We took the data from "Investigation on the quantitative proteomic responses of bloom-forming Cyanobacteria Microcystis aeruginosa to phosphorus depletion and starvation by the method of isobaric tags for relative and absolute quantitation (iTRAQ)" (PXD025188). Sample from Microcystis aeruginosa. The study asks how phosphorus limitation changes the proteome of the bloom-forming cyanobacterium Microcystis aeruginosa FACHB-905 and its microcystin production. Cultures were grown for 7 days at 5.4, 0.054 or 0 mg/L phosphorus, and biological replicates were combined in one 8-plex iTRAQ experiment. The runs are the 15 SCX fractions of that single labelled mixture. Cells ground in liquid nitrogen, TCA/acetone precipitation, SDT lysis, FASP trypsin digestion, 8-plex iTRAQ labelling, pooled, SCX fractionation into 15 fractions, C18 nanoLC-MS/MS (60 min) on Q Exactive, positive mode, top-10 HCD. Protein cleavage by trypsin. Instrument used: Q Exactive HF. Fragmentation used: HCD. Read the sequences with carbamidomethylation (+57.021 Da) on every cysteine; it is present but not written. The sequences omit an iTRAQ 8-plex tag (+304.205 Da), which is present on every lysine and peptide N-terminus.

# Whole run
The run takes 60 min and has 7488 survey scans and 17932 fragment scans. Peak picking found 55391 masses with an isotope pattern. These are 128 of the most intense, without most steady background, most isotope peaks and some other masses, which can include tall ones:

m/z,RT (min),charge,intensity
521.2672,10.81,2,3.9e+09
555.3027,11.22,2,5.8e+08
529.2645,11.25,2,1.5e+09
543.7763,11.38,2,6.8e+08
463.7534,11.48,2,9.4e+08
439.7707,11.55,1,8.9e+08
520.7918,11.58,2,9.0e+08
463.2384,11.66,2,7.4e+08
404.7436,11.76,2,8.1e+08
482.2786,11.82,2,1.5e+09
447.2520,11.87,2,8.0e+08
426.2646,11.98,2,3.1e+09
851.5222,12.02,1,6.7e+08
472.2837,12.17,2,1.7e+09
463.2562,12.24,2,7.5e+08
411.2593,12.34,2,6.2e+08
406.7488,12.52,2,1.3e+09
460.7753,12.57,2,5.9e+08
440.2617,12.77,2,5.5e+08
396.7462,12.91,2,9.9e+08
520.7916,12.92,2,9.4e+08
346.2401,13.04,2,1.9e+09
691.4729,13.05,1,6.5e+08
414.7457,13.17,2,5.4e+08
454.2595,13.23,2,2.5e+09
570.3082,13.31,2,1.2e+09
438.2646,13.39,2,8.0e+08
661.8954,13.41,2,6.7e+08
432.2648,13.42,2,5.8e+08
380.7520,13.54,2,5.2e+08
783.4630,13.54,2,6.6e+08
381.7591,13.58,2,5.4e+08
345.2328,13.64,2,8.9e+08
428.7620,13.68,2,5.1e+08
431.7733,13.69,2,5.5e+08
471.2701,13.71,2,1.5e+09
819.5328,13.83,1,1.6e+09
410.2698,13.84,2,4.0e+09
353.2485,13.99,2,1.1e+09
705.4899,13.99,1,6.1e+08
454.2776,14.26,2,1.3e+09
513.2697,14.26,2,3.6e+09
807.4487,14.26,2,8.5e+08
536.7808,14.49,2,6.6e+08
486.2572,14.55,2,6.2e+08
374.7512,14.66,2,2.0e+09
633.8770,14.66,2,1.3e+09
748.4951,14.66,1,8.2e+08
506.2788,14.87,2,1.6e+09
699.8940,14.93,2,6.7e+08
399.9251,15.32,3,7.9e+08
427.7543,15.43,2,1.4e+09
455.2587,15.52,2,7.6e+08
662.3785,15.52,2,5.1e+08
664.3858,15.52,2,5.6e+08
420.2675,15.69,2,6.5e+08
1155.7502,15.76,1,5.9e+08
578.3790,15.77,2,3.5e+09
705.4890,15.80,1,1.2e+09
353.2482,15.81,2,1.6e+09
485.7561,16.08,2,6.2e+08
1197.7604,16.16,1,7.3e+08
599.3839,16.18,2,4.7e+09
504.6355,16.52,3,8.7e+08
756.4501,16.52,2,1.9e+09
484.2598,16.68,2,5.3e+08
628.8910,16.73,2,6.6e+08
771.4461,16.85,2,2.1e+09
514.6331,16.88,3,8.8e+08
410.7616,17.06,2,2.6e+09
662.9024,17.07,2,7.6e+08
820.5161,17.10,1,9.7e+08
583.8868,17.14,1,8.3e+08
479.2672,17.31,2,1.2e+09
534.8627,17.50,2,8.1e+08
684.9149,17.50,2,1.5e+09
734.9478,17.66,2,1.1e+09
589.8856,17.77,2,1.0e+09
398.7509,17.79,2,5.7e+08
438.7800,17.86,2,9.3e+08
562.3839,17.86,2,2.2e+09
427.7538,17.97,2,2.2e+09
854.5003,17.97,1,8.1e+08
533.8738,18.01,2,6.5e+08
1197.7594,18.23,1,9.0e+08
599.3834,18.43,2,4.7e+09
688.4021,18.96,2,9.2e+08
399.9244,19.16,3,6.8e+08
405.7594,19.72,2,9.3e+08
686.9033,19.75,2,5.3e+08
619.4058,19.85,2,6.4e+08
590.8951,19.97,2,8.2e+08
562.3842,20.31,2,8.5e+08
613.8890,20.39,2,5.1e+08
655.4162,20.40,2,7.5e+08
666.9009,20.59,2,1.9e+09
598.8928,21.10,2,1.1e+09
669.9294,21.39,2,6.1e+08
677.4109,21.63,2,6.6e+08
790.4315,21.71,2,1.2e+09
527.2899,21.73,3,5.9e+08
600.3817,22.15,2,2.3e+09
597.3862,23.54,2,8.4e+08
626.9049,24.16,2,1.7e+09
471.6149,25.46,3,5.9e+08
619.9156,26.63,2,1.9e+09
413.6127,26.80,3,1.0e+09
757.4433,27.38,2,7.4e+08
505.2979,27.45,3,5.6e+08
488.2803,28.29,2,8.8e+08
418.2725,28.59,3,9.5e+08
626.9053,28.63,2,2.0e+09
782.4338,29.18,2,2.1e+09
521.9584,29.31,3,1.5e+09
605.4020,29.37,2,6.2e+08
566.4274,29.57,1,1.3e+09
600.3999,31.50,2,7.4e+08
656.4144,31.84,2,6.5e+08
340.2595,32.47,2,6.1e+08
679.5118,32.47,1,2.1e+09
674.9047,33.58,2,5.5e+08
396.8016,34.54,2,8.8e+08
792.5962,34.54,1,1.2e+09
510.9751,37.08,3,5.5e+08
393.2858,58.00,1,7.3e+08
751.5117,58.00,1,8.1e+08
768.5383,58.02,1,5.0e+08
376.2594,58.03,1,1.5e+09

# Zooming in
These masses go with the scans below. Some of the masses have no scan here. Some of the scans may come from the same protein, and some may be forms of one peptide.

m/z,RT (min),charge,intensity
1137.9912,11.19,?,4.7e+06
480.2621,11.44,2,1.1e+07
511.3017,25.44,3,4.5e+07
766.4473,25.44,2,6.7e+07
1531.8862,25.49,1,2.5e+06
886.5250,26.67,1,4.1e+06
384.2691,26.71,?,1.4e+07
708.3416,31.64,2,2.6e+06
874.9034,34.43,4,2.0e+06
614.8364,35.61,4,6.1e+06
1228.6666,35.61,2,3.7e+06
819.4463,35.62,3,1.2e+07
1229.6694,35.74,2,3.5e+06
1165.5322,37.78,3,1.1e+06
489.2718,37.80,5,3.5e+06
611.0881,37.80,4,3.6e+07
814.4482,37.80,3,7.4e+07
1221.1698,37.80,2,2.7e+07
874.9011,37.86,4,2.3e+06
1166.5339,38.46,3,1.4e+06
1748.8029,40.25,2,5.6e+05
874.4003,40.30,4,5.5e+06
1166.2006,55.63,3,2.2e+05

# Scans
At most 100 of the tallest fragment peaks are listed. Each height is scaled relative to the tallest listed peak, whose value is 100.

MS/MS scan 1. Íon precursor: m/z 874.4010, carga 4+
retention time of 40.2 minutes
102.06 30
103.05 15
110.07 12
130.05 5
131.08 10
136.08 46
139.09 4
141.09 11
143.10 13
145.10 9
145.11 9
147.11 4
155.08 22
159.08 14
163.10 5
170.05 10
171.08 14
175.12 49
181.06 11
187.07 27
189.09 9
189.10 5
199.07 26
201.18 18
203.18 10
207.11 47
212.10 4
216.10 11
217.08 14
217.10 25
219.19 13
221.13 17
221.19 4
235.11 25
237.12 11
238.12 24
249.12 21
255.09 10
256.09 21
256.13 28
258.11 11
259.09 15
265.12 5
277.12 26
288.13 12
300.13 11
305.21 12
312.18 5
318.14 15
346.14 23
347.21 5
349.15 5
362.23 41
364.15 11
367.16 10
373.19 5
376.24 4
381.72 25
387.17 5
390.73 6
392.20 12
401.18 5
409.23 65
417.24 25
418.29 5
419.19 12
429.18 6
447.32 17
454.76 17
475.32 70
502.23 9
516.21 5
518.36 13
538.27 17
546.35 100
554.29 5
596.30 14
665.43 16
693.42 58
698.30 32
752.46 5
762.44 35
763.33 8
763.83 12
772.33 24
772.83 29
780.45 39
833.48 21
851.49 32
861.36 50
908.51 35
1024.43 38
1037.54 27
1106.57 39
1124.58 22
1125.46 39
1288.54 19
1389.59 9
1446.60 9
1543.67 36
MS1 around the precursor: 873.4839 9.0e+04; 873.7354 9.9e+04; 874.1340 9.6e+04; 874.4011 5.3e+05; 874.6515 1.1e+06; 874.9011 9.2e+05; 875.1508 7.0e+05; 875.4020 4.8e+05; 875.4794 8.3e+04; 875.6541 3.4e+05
Top hit: GLAFSAGESFESTFSEPGTYTYYCEPHR (0.99)
Interpreted peaks: 546.35: b(3), 475.32: b(2), 409.23: y(3), 693.42: b(4), 861.36: y(6), 175.12: y(1), 207.11: int. FS-CO, 136.08: imm Y, 362.23: b(1), 1106.57: b(9)-H2O, 780.45: b(5), 1125.46: y(8), 1024.43: y(7), 1543.67: y(12), 762.44: b(5)-H2O, 908.51: b(7), 698.30: y(5), 851.49: b(6), 102.06: imm E, 772.83: y(12)++ iso1, 256.13: int. PGT, 187.07: int. GE, 1037.54: b(8), 277.12: int. FE, 199.07: int. ES-H2O, 235.11: int. FS, 772.33: y(12)++, 238.12: int. PGT-H2O, 346.14: int. ESF-H2O, 1124.58: b(9), 155.08: int. PG, 833.48: b(6)-H2O, 249.12: int. TF, 1288.54: y(9), 538.27: y(4), 447.32: a(2), 221.13: int. TF-CO, 665.43: a(4), 159.08: int. SA, 171.08: int. ST-H2O, 217.08: int. ES, 518.36: a(3), 305.21: whole tag, 763.83: y(12)-NH3++, 392.20: y(3)-NH3, 419.19: int. PGTY, 110.07: imm H, 237.12: int. TY-CO, 216.10: int. SAG, 364.15: int. ESF, 258.11: int. AGE, 131.08: int. SA-CO, 189.09: int. ST, 1389.59: y(10), 1446.60: y(11), 763.33: y(12)-H2O++, 312.18: y(2), 265.12: int. TY, 752.46: a(5)

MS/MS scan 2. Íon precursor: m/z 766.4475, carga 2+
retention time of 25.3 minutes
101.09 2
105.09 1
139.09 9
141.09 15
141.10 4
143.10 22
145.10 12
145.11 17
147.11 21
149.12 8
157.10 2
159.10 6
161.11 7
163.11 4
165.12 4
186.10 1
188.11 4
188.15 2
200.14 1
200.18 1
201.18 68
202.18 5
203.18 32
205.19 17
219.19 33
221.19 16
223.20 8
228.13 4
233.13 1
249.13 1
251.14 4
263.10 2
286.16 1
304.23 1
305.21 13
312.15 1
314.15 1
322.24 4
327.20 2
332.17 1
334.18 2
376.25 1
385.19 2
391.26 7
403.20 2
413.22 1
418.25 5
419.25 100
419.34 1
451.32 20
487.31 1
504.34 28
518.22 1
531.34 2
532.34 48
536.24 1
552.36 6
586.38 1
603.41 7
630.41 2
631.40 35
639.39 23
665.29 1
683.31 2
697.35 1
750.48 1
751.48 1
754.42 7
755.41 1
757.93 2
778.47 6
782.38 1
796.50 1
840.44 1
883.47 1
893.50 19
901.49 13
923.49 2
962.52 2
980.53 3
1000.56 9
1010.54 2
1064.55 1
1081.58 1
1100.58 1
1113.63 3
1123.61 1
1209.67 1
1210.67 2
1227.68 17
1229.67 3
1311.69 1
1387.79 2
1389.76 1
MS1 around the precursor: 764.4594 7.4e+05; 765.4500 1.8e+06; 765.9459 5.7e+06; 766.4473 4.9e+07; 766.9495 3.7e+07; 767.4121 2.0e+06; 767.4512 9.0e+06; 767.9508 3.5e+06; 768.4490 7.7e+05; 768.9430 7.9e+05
Top hit: NIVFDSTK (0.99)
Interpreted peaks: 419.25: b(1), 532.34: b(2), 631.40: b(3), 504.34: a(2), 639.39: y(3), 451.32: y(1), 893.50: b(5), 305.21: whole tag, 901.49: y(5), 1000.56: y(6), 391.26: a(1), 603.41: a(3), 754.42: y(4), 778.47: b(4), 552.36: y(2), 1113.63: y(7), 980.53: b(6), 263.10: int. FD, 757.93: p-NH3++, 962.52: b(6)-H2O, 1064.55: b(7)-NH3, 1081.58: b(7), 883.47: y(5)-H2O, 750.48: a(4)

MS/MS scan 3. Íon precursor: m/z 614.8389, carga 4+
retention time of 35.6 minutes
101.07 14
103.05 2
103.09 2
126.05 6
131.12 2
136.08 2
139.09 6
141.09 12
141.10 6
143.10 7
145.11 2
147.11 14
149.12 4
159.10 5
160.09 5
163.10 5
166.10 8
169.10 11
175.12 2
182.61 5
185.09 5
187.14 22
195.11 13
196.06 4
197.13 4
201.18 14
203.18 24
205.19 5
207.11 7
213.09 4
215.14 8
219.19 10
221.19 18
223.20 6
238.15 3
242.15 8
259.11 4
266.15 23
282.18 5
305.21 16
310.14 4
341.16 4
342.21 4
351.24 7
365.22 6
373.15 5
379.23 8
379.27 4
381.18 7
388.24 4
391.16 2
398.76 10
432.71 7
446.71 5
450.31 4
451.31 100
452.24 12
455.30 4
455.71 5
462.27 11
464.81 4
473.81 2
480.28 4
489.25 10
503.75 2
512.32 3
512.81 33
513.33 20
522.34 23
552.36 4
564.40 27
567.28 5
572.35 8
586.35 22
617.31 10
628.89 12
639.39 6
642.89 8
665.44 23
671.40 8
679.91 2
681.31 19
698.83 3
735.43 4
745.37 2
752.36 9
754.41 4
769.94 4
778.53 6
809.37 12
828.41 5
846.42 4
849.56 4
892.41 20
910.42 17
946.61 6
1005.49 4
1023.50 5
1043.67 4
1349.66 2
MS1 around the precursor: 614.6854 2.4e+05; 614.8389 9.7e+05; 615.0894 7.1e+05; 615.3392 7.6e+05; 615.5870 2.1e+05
Top hit: M(ox)GGDAGTLQFDPPALTIK (0.99)
Interpreted peaks: 451.31: y(1), 564.40: y(2), 522.34: y(7)++, 665.44: y(3), 266.15: int. PPA, 513.33: y(7)-H2O++, 892.41: b(7)-H2O, 681.31: b(4), 910.42: b(7), 305.21: whole tag, 101.07: imm Q, 809.37: b(6), 452.24: b(1), 617.31: b(4)-CH4SO, 752.36: b(5), 379.23: int. PPAL, 778.53: y(4), 946.61: y(6), 1023.50: b(8), 282.18: int. PAL, 849.56: y(5), 846.42: b(7)-CH4SO, 1005.49: b(8)-H2O, 310.14: int. DPP, 1043.67: y(7), 464.81: y(6)-H2O++, 1349.66: b(11)-CH4SO, 473.81: y(6)++, 745.37: b(6)-CH4SO, 391.16: int. QFD

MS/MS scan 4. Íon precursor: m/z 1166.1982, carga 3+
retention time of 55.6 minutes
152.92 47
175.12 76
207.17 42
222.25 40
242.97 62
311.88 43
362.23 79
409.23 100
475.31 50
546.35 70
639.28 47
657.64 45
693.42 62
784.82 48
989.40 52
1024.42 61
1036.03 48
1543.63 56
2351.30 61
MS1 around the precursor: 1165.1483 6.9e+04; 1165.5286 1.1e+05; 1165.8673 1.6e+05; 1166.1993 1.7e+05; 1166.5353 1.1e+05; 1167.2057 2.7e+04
Top hit: GLAFSAGESFESTFSEPGTYTYYCEPHR selected as M+2 (0.90)
Interpreted peaks: 409.23: y(3), 362.23: b(1), 175.12: y(1), 546.35: b(3), 693.42: b(4), 1024.42: y(7), 1543.63: y(12), 475.31: b(2)

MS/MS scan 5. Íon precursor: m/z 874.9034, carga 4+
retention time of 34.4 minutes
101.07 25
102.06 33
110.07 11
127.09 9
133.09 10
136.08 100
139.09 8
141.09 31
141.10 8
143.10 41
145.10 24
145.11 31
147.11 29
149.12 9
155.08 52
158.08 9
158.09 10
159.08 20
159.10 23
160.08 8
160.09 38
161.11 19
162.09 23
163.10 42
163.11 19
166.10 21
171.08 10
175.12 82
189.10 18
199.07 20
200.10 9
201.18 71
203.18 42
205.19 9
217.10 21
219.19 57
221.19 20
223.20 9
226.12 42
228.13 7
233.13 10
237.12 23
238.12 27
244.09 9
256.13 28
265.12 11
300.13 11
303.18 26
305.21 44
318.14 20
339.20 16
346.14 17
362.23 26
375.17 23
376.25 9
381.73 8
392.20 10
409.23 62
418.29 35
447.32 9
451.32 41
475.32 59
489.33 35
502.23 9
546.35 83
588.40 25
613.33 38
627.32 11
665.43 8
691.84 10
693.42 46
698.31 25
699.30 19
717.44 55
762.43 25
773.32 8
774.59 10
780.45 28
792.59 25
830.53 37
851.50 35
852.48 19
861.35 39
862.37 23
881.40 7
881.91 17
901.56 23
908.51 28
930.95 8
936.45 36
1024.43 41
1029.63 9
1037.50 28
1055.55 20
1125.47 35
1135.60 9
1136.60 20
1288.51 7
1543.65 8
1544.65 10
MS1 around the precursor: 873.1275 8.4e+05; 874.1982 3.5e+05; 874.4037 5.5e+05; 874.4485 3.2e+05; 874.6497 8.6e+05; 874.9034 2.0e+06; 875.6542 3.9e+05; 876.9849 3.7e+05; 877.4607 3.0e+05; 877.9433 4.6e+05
Top hit: GLAFSAGESFESTFSEPGTYTYYCEPHR selected as M+2 (0.99)
Interpreted peaks: 136.08: imm Y, 546.35: b(3), 175.12: y(1), 409.23: y(3), 475.32: b(2), 693.42: b(4), 1024.43: y(7), 861.35: y(6), 851.50: b(6), 1125.47: y(8), 102.06: imm E, 780.45: b(5), 256.13: int. PGT, 908.51: b(7), 238.12: int. PGT-H2O, 362.23: b(1), 698.31: y(5), 762.43: b(5)-H2O, 110.07: imm H, 392.20: y(3)-NH3, 158.09: y(1)-NH3, 1544.65: y(12) iso1, 447.32: a(2), 665.43: a(4), 1543.65: y(12)

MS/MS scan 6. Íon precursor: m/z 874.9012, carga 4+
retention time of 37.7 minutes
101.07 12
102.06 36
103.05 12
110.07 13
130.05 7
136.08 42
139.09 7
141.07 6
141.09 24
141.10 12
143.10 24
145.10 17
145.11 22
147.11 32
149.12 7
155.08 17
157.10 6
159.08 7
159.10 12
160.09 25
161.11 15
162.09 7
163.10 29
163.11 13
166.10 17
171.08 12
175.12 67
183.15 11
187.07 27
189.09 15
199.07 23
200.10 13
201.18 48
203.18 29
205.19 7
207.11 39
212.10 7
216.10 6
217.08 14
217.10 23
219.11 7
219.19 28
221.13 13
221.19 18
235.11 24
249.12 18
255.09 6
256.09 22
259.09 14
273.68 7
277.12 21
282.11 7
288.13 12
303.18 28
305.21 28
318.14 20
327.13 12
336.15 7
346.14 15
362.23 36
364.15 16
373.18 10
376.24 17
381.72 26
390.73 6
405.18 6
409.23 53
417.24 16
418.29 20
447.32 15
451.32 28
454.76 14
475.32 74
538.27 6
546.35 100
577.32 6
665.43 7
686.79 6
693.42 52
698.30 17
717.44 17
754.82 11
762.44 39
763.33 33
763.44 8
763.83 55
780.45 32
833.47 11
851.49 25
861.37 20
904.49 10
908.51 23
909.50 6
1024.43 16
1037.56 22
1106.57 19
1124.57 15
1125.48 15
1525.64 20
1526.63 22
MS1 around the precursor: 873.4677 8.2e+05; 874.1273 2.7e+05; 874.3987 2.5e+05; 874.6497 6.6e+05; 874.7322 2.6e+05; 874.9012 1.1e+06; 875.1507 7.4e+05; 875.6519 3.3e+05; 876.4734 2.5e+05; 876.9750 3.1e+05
Top hit: GLAFSAGESFESTFSEPGTYTYYCEPHR selected as M+2 (0.99)
Interpreted peaks: 546.35: b(3), 475.32: b(2), 175.12: y(1), 763.83: y(12)-NH3++, 409.23: y(3), 693.42: b(4), 136.08: imm Y, 762.44: b(5)-H2O, 207.11: int. FS-CO, 362.23: b(1), 102.06: imm E, 763.33: y(12)-H2O++, 780.45: b(5), 187.07: int. GE, 851.49: b(6), 235.11: int. FS, 199.07: int. ES-H2O, 217.10: int. FS-H2O, 908.51: b(7), 1526.63: y(12)-NH3, 1037.56: b(8), 277.12: int. FE, 1525.64: y(12)-H2O, 318.14: int. STF-H2O, 861.37: y(6), 1106.57: b(9)-H2O, 249.12: int. TF, 698.30: y(5), 155.08: int. PG, 364.15: int. ESF, 1024.43: y(7), 1125.48: y(8), 189.09: int. ST, 346.14: int. ESF-H2O, 447.32: a(2), 1124.57: b(9), 217.08: int. ES, 221.13: int. TF-CO, 110.07: imm H, 171.08: int. ST-H2O, 833.47: b(6)-H2O, 219.11: int. AF, 665.43: a(4), 159.08: int. SA, 336.15: int. STF, 216.10: int. SAG, 141.07: int. SA-H2O, 538.27: y(4), 686.79: y(10)-NH3++

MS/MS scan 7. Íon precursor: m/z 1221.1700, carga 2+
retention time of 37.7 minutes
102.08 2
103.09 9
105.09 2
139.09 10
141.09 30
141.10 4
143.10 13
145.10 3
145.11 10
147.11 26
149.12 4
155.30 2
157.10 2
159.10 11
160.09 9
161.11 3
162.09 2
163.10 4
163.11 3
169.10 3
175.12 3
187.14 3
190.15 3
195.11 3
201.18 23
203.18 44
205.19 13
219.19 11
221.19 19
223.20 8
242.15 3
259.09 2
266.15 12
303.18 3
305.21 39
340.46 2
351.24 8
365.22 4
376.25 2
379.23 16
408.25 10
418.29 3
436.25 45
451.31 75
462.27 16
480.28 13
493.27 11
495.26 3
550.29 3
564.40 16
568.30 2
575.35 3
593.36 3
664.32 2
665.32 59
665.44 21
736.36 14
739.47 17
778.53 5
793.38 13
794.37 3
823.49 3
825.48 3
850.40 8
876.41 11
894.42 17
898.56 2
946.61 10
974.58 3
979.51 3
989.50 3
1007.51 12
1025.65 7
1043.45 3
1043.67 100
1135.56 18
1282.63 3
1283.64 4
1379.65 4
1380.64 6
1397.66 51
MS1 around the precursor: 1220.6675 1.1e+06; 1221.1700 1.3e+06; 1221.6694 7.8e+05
Top hit: MGGDAGTLQFDPPALTIK selected as M+1 (0.99)
Interpreted peaks: 1043.67: y(7), 451.31: y(1), 665.32: b(4), 1397.66: b(11), 436.25: b(1), 305.21: whole tag, 665.44: y(3), 1135.56: b(9), 894.42: b(7), 564.40: y(2), 736.36: b(5), 793.38: b(6), 1007.51: b(8), 266.15: int. PPA, 876.41: b(7)-H2O, 493.27: b(2), 408.25: a(1), 946.61: y(6), 1025.65: y(7)-H2O, 1380.64: b(11)-NH3, 778.53: y(4), 1283.64: b(10) iso1, 141.10: int. PA-CO, 1379.65: b(11)-H2O, 169.10: int. PA, 1282.63: b(10), 979.51: a(8), 989.50: b(8)-H2O, 593.36: int. PPALTI, 550.29: b(3)

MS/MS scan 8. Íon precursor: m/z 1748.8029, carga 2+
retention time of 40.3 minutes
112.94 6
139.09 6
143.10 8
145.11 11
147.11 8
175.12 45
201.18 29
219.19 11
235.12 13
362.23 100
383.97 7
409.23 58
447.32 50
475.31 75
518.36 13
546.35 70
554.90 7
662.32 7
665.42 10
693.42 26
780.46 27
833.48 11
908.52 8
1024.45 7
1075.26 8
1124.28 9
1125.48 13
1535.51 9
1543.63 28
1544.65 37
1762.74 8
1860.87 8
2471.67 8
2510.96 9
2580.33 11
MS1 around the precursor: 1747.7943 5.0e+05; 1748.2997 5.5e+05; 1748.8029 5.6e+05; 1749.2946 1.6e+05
Top hit: GLAFSAGESFESTFSEPGTYTYYCEPHR selected as M+2 (0.90)
Interpreted peaks: 362.23: b(1), 475.31: b(2), 546.35: b(3), 409.23: y(3), 447.32: a(2), 175.12: y(1), 780.46: b(5), 693.42: b(4), 235.12: int. PH, 518.36: a(3), 1125.48: y(8), 833.48: b(6)-H2O, 908.52: b(7)

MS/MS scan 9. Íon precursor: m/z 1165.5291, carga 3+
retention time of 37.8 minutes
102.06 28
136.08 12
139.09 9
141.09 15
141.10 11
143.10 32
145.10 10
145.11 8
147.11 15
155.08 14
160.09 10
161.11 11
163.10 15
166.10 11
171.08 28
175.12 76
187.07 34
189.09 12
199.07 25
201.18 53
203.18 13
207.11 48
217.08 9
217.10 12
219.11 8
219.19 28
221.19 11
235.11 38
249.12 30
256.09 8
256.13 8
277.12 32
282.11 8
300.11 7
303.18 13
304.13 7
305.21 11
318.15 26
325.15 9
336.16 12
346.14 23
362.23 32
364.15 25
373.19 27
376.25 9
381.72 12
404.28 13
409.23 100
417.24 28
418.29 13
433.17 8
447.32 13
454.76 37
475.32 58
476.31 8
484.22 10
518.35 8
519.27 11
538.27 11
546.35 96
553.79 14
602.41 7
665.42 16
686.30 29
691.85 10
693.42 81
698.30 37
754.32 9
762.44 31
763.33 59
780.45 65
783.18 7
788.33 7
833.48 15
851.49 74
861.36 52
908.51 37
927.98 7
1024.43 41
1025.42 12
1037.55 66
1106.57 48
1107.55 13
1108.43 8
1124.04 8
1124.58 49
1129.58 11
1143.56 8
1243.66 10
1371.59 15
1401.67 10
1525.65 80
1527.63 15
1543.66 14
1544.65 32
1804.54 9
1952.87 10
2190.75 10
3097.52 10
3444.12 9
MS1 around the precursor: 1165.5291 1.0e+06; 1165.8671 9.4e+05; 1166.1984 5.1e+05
Same neutral mass as scan 1, in a different charge state, but 2 min earlier. The peaks in common include scan 1's b(9), y(1), y(3), y(4), y(5), y(6), y(7) and y(12).
Top hit: GLAFSAGESFESTFSEPGTYTYYCEPHR (0.99)
Interpreted peaks: 409.23: y(3), 546.35: b(3), 693.42: b(4), 1525.65: y(12)-H2O, 175.12: y(1), 851.49: b(6), 1037.55: b(8), 780.45: b(5), 763.33: y(12)-H2O++, 475.32: b(2), 861.36: y(6), 1124.58: b(9), 207.11: int. FS-CO, 1106.57: b(9)-H2O, 1024.43: y(7), 235.11: int. FS, 908.51: b(7), 698.30: y(5), 187.07: int. GE, 362.23: b(1), 277.12: int. FE, 762.44: b(5)-H2O, 249.12: int. TF, 686.30: y(10)-H2O++, 171.08: int. ST-H2O, 102.06: imm E, 318.15: int. STF-H2O, 199.07: int. ES-H2O, 364.15: int. ESF, 346.14: int. ESF-H2O, 665.42: a(4), 833.48: b(6)-H2O, 1371.59: y(10)-H2O, 155.08: int. PG, 1543.66: y(12), 447.32: a(2), 336.16: int. STF, 189.09: int. ST, 136.08: imm Y, 217.10: int. FS-H2O, 305.21: whole tag, 538.27: y(4), 217.08: int. ES, 219.11: int. AF, 518.35: a(3), 1108.43: y(8)-NH3

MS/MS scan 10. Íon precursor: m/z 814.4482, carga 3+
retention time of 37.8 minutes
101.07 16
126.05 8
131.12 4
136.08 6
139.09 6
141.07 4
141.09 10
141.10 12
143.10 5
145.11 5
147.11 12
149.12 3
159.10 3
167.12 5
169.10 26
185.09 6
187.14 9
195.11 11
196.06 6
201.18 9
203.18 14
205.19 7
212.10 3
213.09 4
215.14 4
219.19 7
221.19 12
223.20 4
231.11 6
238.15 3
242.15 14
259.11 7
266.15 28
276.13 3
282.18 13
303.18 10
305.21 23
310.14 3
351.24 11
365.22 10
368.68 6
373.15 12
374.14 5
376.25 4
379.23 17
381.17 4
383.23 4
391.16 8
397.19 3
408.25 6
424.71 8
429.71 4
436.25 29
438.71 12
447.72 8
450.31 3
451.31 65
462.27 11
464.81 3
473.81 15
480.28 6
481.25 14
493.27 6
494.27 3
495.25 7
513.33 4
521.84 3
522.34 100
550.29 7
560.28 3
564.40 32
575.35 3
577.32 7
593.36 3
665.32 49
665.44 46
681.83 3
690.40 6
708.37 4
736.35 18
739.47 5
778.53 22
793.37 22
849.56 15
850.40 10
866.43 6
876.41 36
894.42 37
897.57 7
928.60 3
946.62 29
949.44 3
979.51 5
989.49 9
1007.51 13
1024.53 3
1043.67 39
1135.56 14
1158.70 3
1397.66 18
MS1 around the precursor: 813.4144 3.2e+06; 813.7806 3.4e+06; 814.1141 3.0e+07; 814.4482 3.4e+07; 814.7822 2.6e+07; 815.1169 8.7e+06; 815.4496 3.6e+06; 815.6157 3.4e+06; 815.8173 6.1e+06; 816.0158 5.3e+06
Top hit: MGGDAGTLQFDPPALTIK selected as M+1 (0.99)
Interpreted peaks: 522.34: y(7)++, 451.31: y(1), 665.32: b(4), 665.44: y(3), 1043.67: y(7), 894.42: b(7), 876.41: b(7)-H2O, 564.40: y(2), 946.62: y(6), 436.25: b(1), 266.15: int. PPA, 169.10: int. PA, 305.21: whole tag, 793.37: b(6), 778.53: y(4), 1397.66: b(11), 736.35: b(5), 379.23: int. PPAL, 101.07: imm Q, 473.81: y(6)++, 849.56: y(5), 1135.56: b(9), 242.15: int. LQ, 1007.51: b(8), 282.18: int. PAL, 141.10: int. PA-CO, 195.11: int. PP, 989.49: b(8)-H2O, 187.14: int. TL-CO, 391.16: int. QFD, 550.29: b(3), 480.28: int. PPALT, 866.43: a(7), 493.27: b(2), 185.09: int. DP-CO, 408.25: a(1), 167.12: int. PP-CO, 979.51: a(8), 215.14: int. TL, 381.17: int. DPPA, 513.33: y(7)-H2O++, 383.23: int. PALT, 213.09: int. DP, 1158.70: y(8), 276.13: int. QF, 464.81: y(6)-H2O++, 928.60: y(6)-H2O, 593.36: int. PPALTI

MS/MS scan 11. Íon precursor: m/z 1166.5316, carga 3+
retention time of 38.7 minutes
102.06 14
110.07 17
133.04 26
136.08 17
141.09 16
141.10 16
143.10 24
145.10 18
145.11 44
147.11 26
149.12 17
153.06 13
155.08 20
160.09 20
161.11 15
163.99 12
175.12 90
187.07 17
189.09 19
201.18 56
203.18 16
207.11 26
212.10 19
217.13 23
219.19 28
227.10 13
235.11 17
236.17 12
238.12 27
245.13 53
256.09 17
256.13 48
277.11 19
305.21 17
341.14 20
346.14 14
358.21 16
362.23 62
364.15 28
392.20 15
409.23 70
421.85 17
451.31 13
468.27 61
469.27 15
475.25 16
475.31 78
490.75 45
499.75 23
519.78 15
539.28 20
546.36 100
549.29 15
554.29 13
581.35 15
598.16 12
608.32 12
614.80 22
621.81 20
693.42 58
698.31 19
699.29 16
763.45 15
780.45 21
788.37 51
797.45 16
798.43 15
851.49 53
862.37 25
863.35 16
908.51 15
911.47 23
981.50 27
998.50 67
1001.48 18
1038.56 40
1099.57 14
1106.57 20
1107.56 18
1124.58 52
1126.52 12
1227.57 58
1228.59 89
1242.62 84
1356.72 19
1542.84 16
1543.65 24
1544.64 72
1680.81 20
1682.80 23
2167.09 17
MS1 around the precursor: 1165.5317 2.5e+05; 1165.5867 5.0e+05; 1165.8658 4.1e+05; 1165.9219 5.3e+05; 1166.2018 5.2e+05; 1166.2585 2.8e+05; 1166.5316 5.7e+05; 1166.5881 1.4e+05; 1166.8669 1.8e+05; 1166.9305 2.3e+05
Top hit: GLAFSAGESFESTFSEPGTYTYYCEPHR selected as M+3 (0.90)
Interpreted peaks: 546.36: b(3), 175.12: y(1), 475.31: b(2), 409.23: y(3), 362.23: b(1), 693.42: b(4), 851.49: b(6), 1124.58: b(9), 256.13: int. PGT, 364.15: int. ESF, 238.12: int. PGT-H2O, 133.04: imm C(cam), 1543.65: y(12), 780.45: b(5), 1106.57: b(9)-H2O, 341.14: y(5)-NH3++, 698.31: y(5), 136.08: imm Y, 110.07: imm H, 305.21: whole tag, 392.20: y(3)-NH3, 908.51: b(7), 102.06: imm E, 346.14: int. ESF-H2O

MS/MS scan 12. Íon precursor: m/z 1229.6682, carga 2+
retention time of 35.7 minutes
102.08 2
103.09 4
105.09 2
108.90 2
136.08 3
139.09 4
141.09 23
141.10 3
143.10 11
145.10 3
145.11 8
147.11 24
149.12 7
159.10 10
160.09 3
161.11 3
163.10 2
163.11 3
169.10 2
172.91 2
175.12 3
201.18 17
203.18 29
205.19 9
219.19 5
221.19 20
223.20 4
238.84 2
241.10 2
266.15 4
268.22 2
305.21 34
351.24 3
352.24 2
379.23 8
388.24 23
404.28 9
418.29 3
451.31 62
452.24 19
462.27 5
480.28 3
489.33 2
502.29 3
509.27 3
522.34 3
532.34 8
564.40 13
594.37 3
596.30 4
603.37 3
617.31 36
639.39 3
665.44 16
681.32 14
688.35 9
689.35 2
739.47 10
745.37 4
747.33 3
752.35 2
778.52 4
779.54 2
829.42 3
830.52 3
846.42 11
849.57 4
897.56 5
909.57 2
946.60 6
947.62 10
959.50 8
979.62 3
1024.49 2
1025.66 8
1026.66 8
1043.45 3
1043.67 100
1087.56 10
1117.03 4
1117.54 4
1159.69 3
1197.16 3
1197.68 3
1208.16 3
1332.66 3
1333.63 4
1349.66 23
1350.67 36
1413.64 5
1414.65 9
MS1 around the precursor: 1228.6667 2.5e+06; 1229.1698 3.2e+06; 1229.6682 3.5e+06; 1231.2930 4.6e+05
Top hit: M(ox)GGDAGTLQFDPPALTIK selected as M+2 (0.98)
Interpreted peaks: 1043.67: y(7), 451.31: y(1), 617.31: b(4)-CH4SO, 1350.67: b(11)-CH4SO iso1, 305.21: whole tag, 1349.66: b(11)-CH4SO, 452.24: b(1), 665.44: y(3), 681.32: b(4), 564.40: y(2), 846.42: b(7)-CH4SO, 1087.56: b(9)-CH4SO, 1414.65: b(11) iso1, 688.35: b(5)-CH4SO, 959.50: b(8)-CH4SO, 1026.66: y(7)-NH3, 379.23: int. PPAL, 1025.66: y(7)-H2O, 946.60: y(6), 1413.64: b(11), 849.57: y(5), 778.52: y(4), 745.37: b(6)-CH4SO, 266.15: int. PPA, 509.27: b(2), 502.29: b(3)-CH4SO, 752.35: b(5)

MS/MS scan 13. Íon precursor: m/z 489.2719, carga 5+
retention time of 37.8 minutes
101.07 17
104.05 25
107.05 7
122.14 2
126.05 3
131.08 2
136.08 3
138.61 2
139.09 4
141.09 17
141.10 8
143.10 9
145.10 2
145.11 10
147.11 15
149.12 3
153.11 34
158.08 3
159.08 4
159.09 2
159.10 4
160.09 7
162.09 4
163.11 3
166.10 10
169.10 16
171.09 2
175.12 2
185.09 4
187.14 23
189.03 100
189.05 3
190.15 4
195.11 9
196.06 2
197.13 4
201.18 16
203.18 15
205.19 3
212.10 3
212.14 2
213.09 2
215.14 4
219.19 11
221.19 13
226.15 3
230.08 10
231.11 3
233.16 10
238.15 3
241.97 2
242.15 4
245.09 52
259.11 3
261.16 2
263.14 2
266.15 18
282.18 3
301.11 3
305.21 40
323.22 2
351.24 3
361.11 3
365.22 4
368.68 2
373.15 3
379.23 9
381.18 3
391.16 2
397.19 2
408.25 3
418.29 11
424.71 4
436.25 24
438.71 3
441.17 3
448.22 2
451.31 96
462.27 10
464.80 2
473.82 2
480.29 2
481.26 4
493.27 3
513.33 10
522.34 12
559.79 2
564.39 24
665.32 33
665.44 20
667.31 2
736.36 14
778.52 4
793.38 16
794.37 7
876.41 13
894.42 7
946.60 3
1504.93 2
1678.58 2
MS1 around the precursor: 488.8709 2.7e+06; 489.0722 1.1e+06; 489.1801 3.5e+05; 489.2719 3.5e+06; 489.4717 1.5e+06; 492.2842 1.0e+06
Top hit: MGGDAGTLQFDPPALTIK selected as M+2 (0.95)
Interpreted peaks: 451.31: y(1), 305.21: whole tag, 665.32: b(4), 104.05: imm M, 436.25: b(1), 564.39: y(2), 665.44: y(3), 266.15: int. PPA, 101.07: imm Q, 793.38: b(6), 736.36: b(5), 876.41: b(7)-H2O, 522.34: y(7)++, 230.08: int. GGD, 513.33: y(7)-H2O++, 379.23: int. PPAL, 894.42: b(7), 778.52: y(4), 946.60: y(6), 408.25: a(1), 493.27: b(2), 381.18: int. DPPA, 301.11: int. GGDA, 464.80: y(6)-H2O++, 473.82: y(6)++

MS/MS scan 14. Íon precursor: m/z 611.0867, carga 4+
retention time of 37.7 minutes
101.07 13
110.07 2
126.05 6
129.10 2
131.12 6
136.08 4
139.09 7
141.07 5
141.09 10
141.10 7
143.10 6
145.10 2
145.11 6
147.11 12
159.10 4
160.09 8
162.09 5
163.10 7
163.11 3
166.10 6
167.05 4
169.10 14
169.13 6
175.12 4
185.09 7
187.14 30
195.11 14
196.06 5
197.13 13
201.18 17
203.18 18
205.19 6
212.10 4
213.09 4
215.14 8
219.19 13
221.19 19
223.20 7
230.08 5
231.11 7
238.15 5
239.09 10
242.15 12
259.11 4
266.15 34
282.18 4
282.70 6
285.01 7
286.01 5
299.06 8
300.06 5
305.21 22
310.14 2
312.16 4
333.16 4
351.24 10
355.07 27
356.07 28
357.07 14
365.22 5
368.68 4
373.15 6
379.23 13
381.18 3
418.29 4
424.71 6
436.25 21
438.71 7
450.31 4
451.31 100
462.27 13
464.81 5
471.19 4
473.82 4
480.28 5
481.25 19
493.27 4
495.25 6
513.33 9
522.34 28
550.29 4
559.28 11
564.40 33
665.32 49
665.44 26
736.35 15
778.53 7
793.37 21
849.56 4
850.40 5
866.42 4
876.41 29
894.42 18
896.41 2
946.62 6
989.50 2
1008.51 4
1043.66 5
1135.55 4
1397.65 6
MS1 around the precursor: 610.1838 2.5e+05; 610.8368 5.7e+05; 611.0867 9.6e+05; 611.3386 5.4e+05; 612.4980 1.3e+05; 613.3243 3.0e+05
Top hit: MGGDAGTLQFDPPALTIK selected as M+1 (0.98)
Interpreted peaks: 451.31: y(1), 665.32: b(4), 266.15: int. PPA, 564.40: y(2), 876.41: b(7)-H2O, 522.34: y(7)++, 665.44: y(3), 305.21: whole tag, 793.37: b(6), 436.25: b(1), 894.42: b(7), 736.35: b(5), 379.23: int. PPAL, 101.07: imm Q, 513.33: y(7)-H2O++, 778.53: y(4), 1397.65: b(11), 282.70: y(2)++, 946.62: y(6), 1043.66: y(7), 464.81: y(6)-H2O++, 230.08: int. GGD, 480.28: int. PPALT, 550.29: b(3), 493.27: b(2), 866.42: a(7), 282.18: int. PAL, 1135.55: b(9), 473.82: y(6)++, 849.56: y(5), 989.50: b(8)-H2O, 310.14: int. DPP

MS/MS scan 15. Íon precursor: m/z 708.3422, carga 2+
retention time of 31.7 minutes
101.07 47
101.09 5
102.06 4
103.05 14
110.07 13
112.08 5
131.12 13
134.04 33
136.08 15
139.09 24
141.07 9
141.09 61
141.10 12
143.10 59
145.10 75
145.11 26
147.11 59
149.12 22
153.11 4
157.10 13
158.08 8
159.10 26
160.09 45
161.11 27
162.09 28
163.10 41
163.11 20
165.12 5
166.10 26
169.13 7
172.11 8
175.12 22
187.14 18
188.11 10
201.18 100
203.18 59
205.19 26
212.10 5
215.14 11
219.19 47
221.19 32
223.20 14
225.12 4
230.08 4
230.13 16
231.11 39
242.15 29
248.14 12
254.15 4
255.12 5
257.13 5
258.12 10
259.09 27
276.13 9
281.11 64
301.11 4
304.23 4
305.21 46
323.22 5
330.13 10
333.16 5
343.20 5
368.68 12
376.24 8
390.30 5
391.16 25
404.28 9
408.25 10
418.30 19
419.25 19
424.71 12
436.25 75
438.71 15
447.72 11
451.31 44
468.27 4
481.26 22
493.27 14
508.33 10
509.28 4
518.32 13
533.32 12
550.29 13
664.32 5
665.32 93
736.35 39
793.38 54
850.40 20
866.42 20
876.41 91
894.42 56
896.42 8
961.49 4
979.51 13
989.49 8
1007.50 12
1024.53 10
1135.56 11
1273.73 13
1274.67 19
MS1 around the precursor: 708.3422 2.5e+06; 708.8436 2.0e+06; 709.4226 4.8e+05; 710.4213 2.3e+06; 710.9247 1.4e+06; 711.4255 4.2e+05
Top hit: MGGDAGTLQFD (0.99)
Interpreted peaks: 665.32: b(4), 876.41: b(7)-H2O, 436.25: b(1), 281.11: y(2), 894.42: b(7), 793.38: b(6), 101.07: imm Q, 305.21: whole tag, 736.35: b(5), 134.04: y(1), 391.16: y(3)-H2O, 866.42: a(7), 493.27: b(2), 550.29: b(3), 979.51: a(8), 1007.50: b(8), 1135.56: b(9), 408.25: a(1), 989.49: b(8)-H2O, 230.08: int. GGD, 301.11: int. GGDA

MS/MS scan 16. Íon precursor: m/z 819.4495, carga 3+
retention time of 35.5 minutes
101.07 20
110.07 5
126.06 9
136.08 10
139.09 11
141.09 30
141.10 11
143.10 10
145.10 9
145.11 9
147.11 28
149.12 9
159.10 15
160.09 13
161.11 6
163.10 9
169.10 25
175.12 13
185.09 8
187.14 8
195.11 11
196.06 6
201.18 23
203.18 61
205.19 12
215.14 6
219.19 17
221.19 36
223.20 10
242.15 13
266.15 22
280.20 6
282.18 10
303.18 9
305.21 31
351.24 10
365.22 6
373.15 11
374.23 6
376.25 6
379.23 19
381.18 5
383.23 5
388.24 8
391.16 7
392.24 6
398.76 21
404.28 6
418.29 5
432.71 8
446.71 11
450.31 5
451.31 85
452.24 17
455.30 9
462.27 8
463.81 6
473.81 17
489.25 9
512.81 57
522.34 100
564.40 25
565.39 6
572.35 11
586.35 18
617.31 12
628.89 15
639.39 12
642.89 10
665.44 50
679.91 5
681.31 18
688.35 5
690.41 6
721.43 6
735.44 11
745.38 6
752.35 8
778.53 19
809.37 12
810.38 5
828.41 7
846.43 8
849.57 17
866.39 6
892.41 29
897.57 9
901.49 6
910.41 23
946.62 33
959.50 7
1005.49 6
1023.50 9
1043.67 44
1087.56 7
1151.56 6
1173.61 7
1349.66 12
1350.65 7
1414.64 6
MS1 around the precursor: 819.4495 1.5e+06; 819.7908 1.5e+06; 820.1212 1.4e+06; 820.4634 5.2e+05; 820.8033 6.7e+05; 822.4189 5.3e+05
The same neutral mass as scan 3, in a different charge state and at about the same time. Recurring here: scan 3's y(2), y(3), y(4), y(5), y(6), y(6)++, y(7) and y(7)++.
Top hit: M(ox)GGDAGTLQFDPPALTIK (0.99)
Interpreted peaks: 522.34: y(7)++, 451.31: y(1), 665.44: y(3), 1043.67: y(7), 946.62: y(6), 892.41: b(7)-H2O, 564.40: y(2), 910.41: b(7), 266.15: int. PPA, 101.07: imm Q, 379.23: int. PPAL, 778.53: y(4), 681.31: b(4), 452.24: b(1), 473.81: y(6)++, 849.57: y(5), 809.37: b(6), 617.31: b(4)-CH4SO, 1349.66: b(11)-CH4SO, 282.18: int. PAL, 1023.50: b(8), 752.35: b(5), 1087.56: b(9)-CH4SO, 391.16: int. QFD, 959.50: b(8)-CH4SO, 745.38: b(6)-CH4SO, 1005.49: b(8)-H2O, 1151.56: b(9), 688.35: b(5)-CH4SO, 381.18: int. DPPA, 383.23: int. PALT

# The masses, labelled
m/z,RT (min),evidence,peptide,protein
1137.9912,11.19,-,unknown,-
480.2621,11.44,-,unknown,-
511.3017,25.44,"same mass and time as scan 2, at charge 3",NIVFDSTK,petE
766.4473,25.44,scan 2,NIVFDSTK,petE
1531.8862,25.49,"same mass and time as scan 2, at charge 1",NIVFDSTK,petE
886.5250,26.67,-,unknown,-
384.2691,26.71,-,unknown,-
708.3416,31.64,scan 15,MGGDAGTLQFD,petE
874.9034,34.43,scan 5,GLAFSAGESFESTFSEPGTYTYYCEPHR selected as M+2,petE
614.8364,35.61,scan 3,M(ox)GGDAGTLQFDPPALTIK,petE
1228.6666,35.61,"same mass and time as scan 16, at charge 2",M(ox)GGDAGTLQFDPPALTIK,petE
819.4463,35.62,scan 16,M(ox)GGDAGTLQFDPPALTIK,petE
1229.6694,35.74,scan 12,M(ox)GGDAGTLQFDPPALTIK selected as M+2,petE
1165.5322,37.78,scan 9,GLAFSAGESFESTFSEPGTYTYYCEPHR,petE
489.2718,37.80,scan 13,MGGDAGTLQFDPPALTIK selected as M+2,petE
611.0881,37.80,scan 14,MGGDAGTLQFDPPALTIK selected as M+1,petE
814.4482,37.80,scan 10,MGGDAGTLQFDPPALTIK selected as M+1,petE
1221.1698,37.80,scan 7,MGGDAGTLQFDPPALTIK selected as M+1,petE
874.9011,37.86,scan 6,GLAFSAGESFESTFSEPGTYTYYCEPHR selected as M+2,petE
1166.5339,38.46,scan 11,GLAFSAGESFESTFSEPGTYTYYCEPHR selected as M+3,petE
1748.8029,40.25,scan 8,GLAFSAGESFESTFSEPGTYTYYCEPHR selected as M+2,petE
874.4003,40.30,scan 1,GLAFSAGESFESTFSEPGTYTYYCEPHR,petE
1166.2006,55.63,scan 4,GLAFSAGESFESTFSEPGTYTYYCEPHR selected as M+2,petE

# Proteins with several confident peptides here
- Scans 1, 2, 3, 4, 5, 6, 7, 8, 9, 10, 11, 12, 13, 14, 15 and 16: 4 peptides of Plastocyanin (petE, B0JHN7). These scans cover residues 34-51, 67-74 and 87-114 of its 125 residues.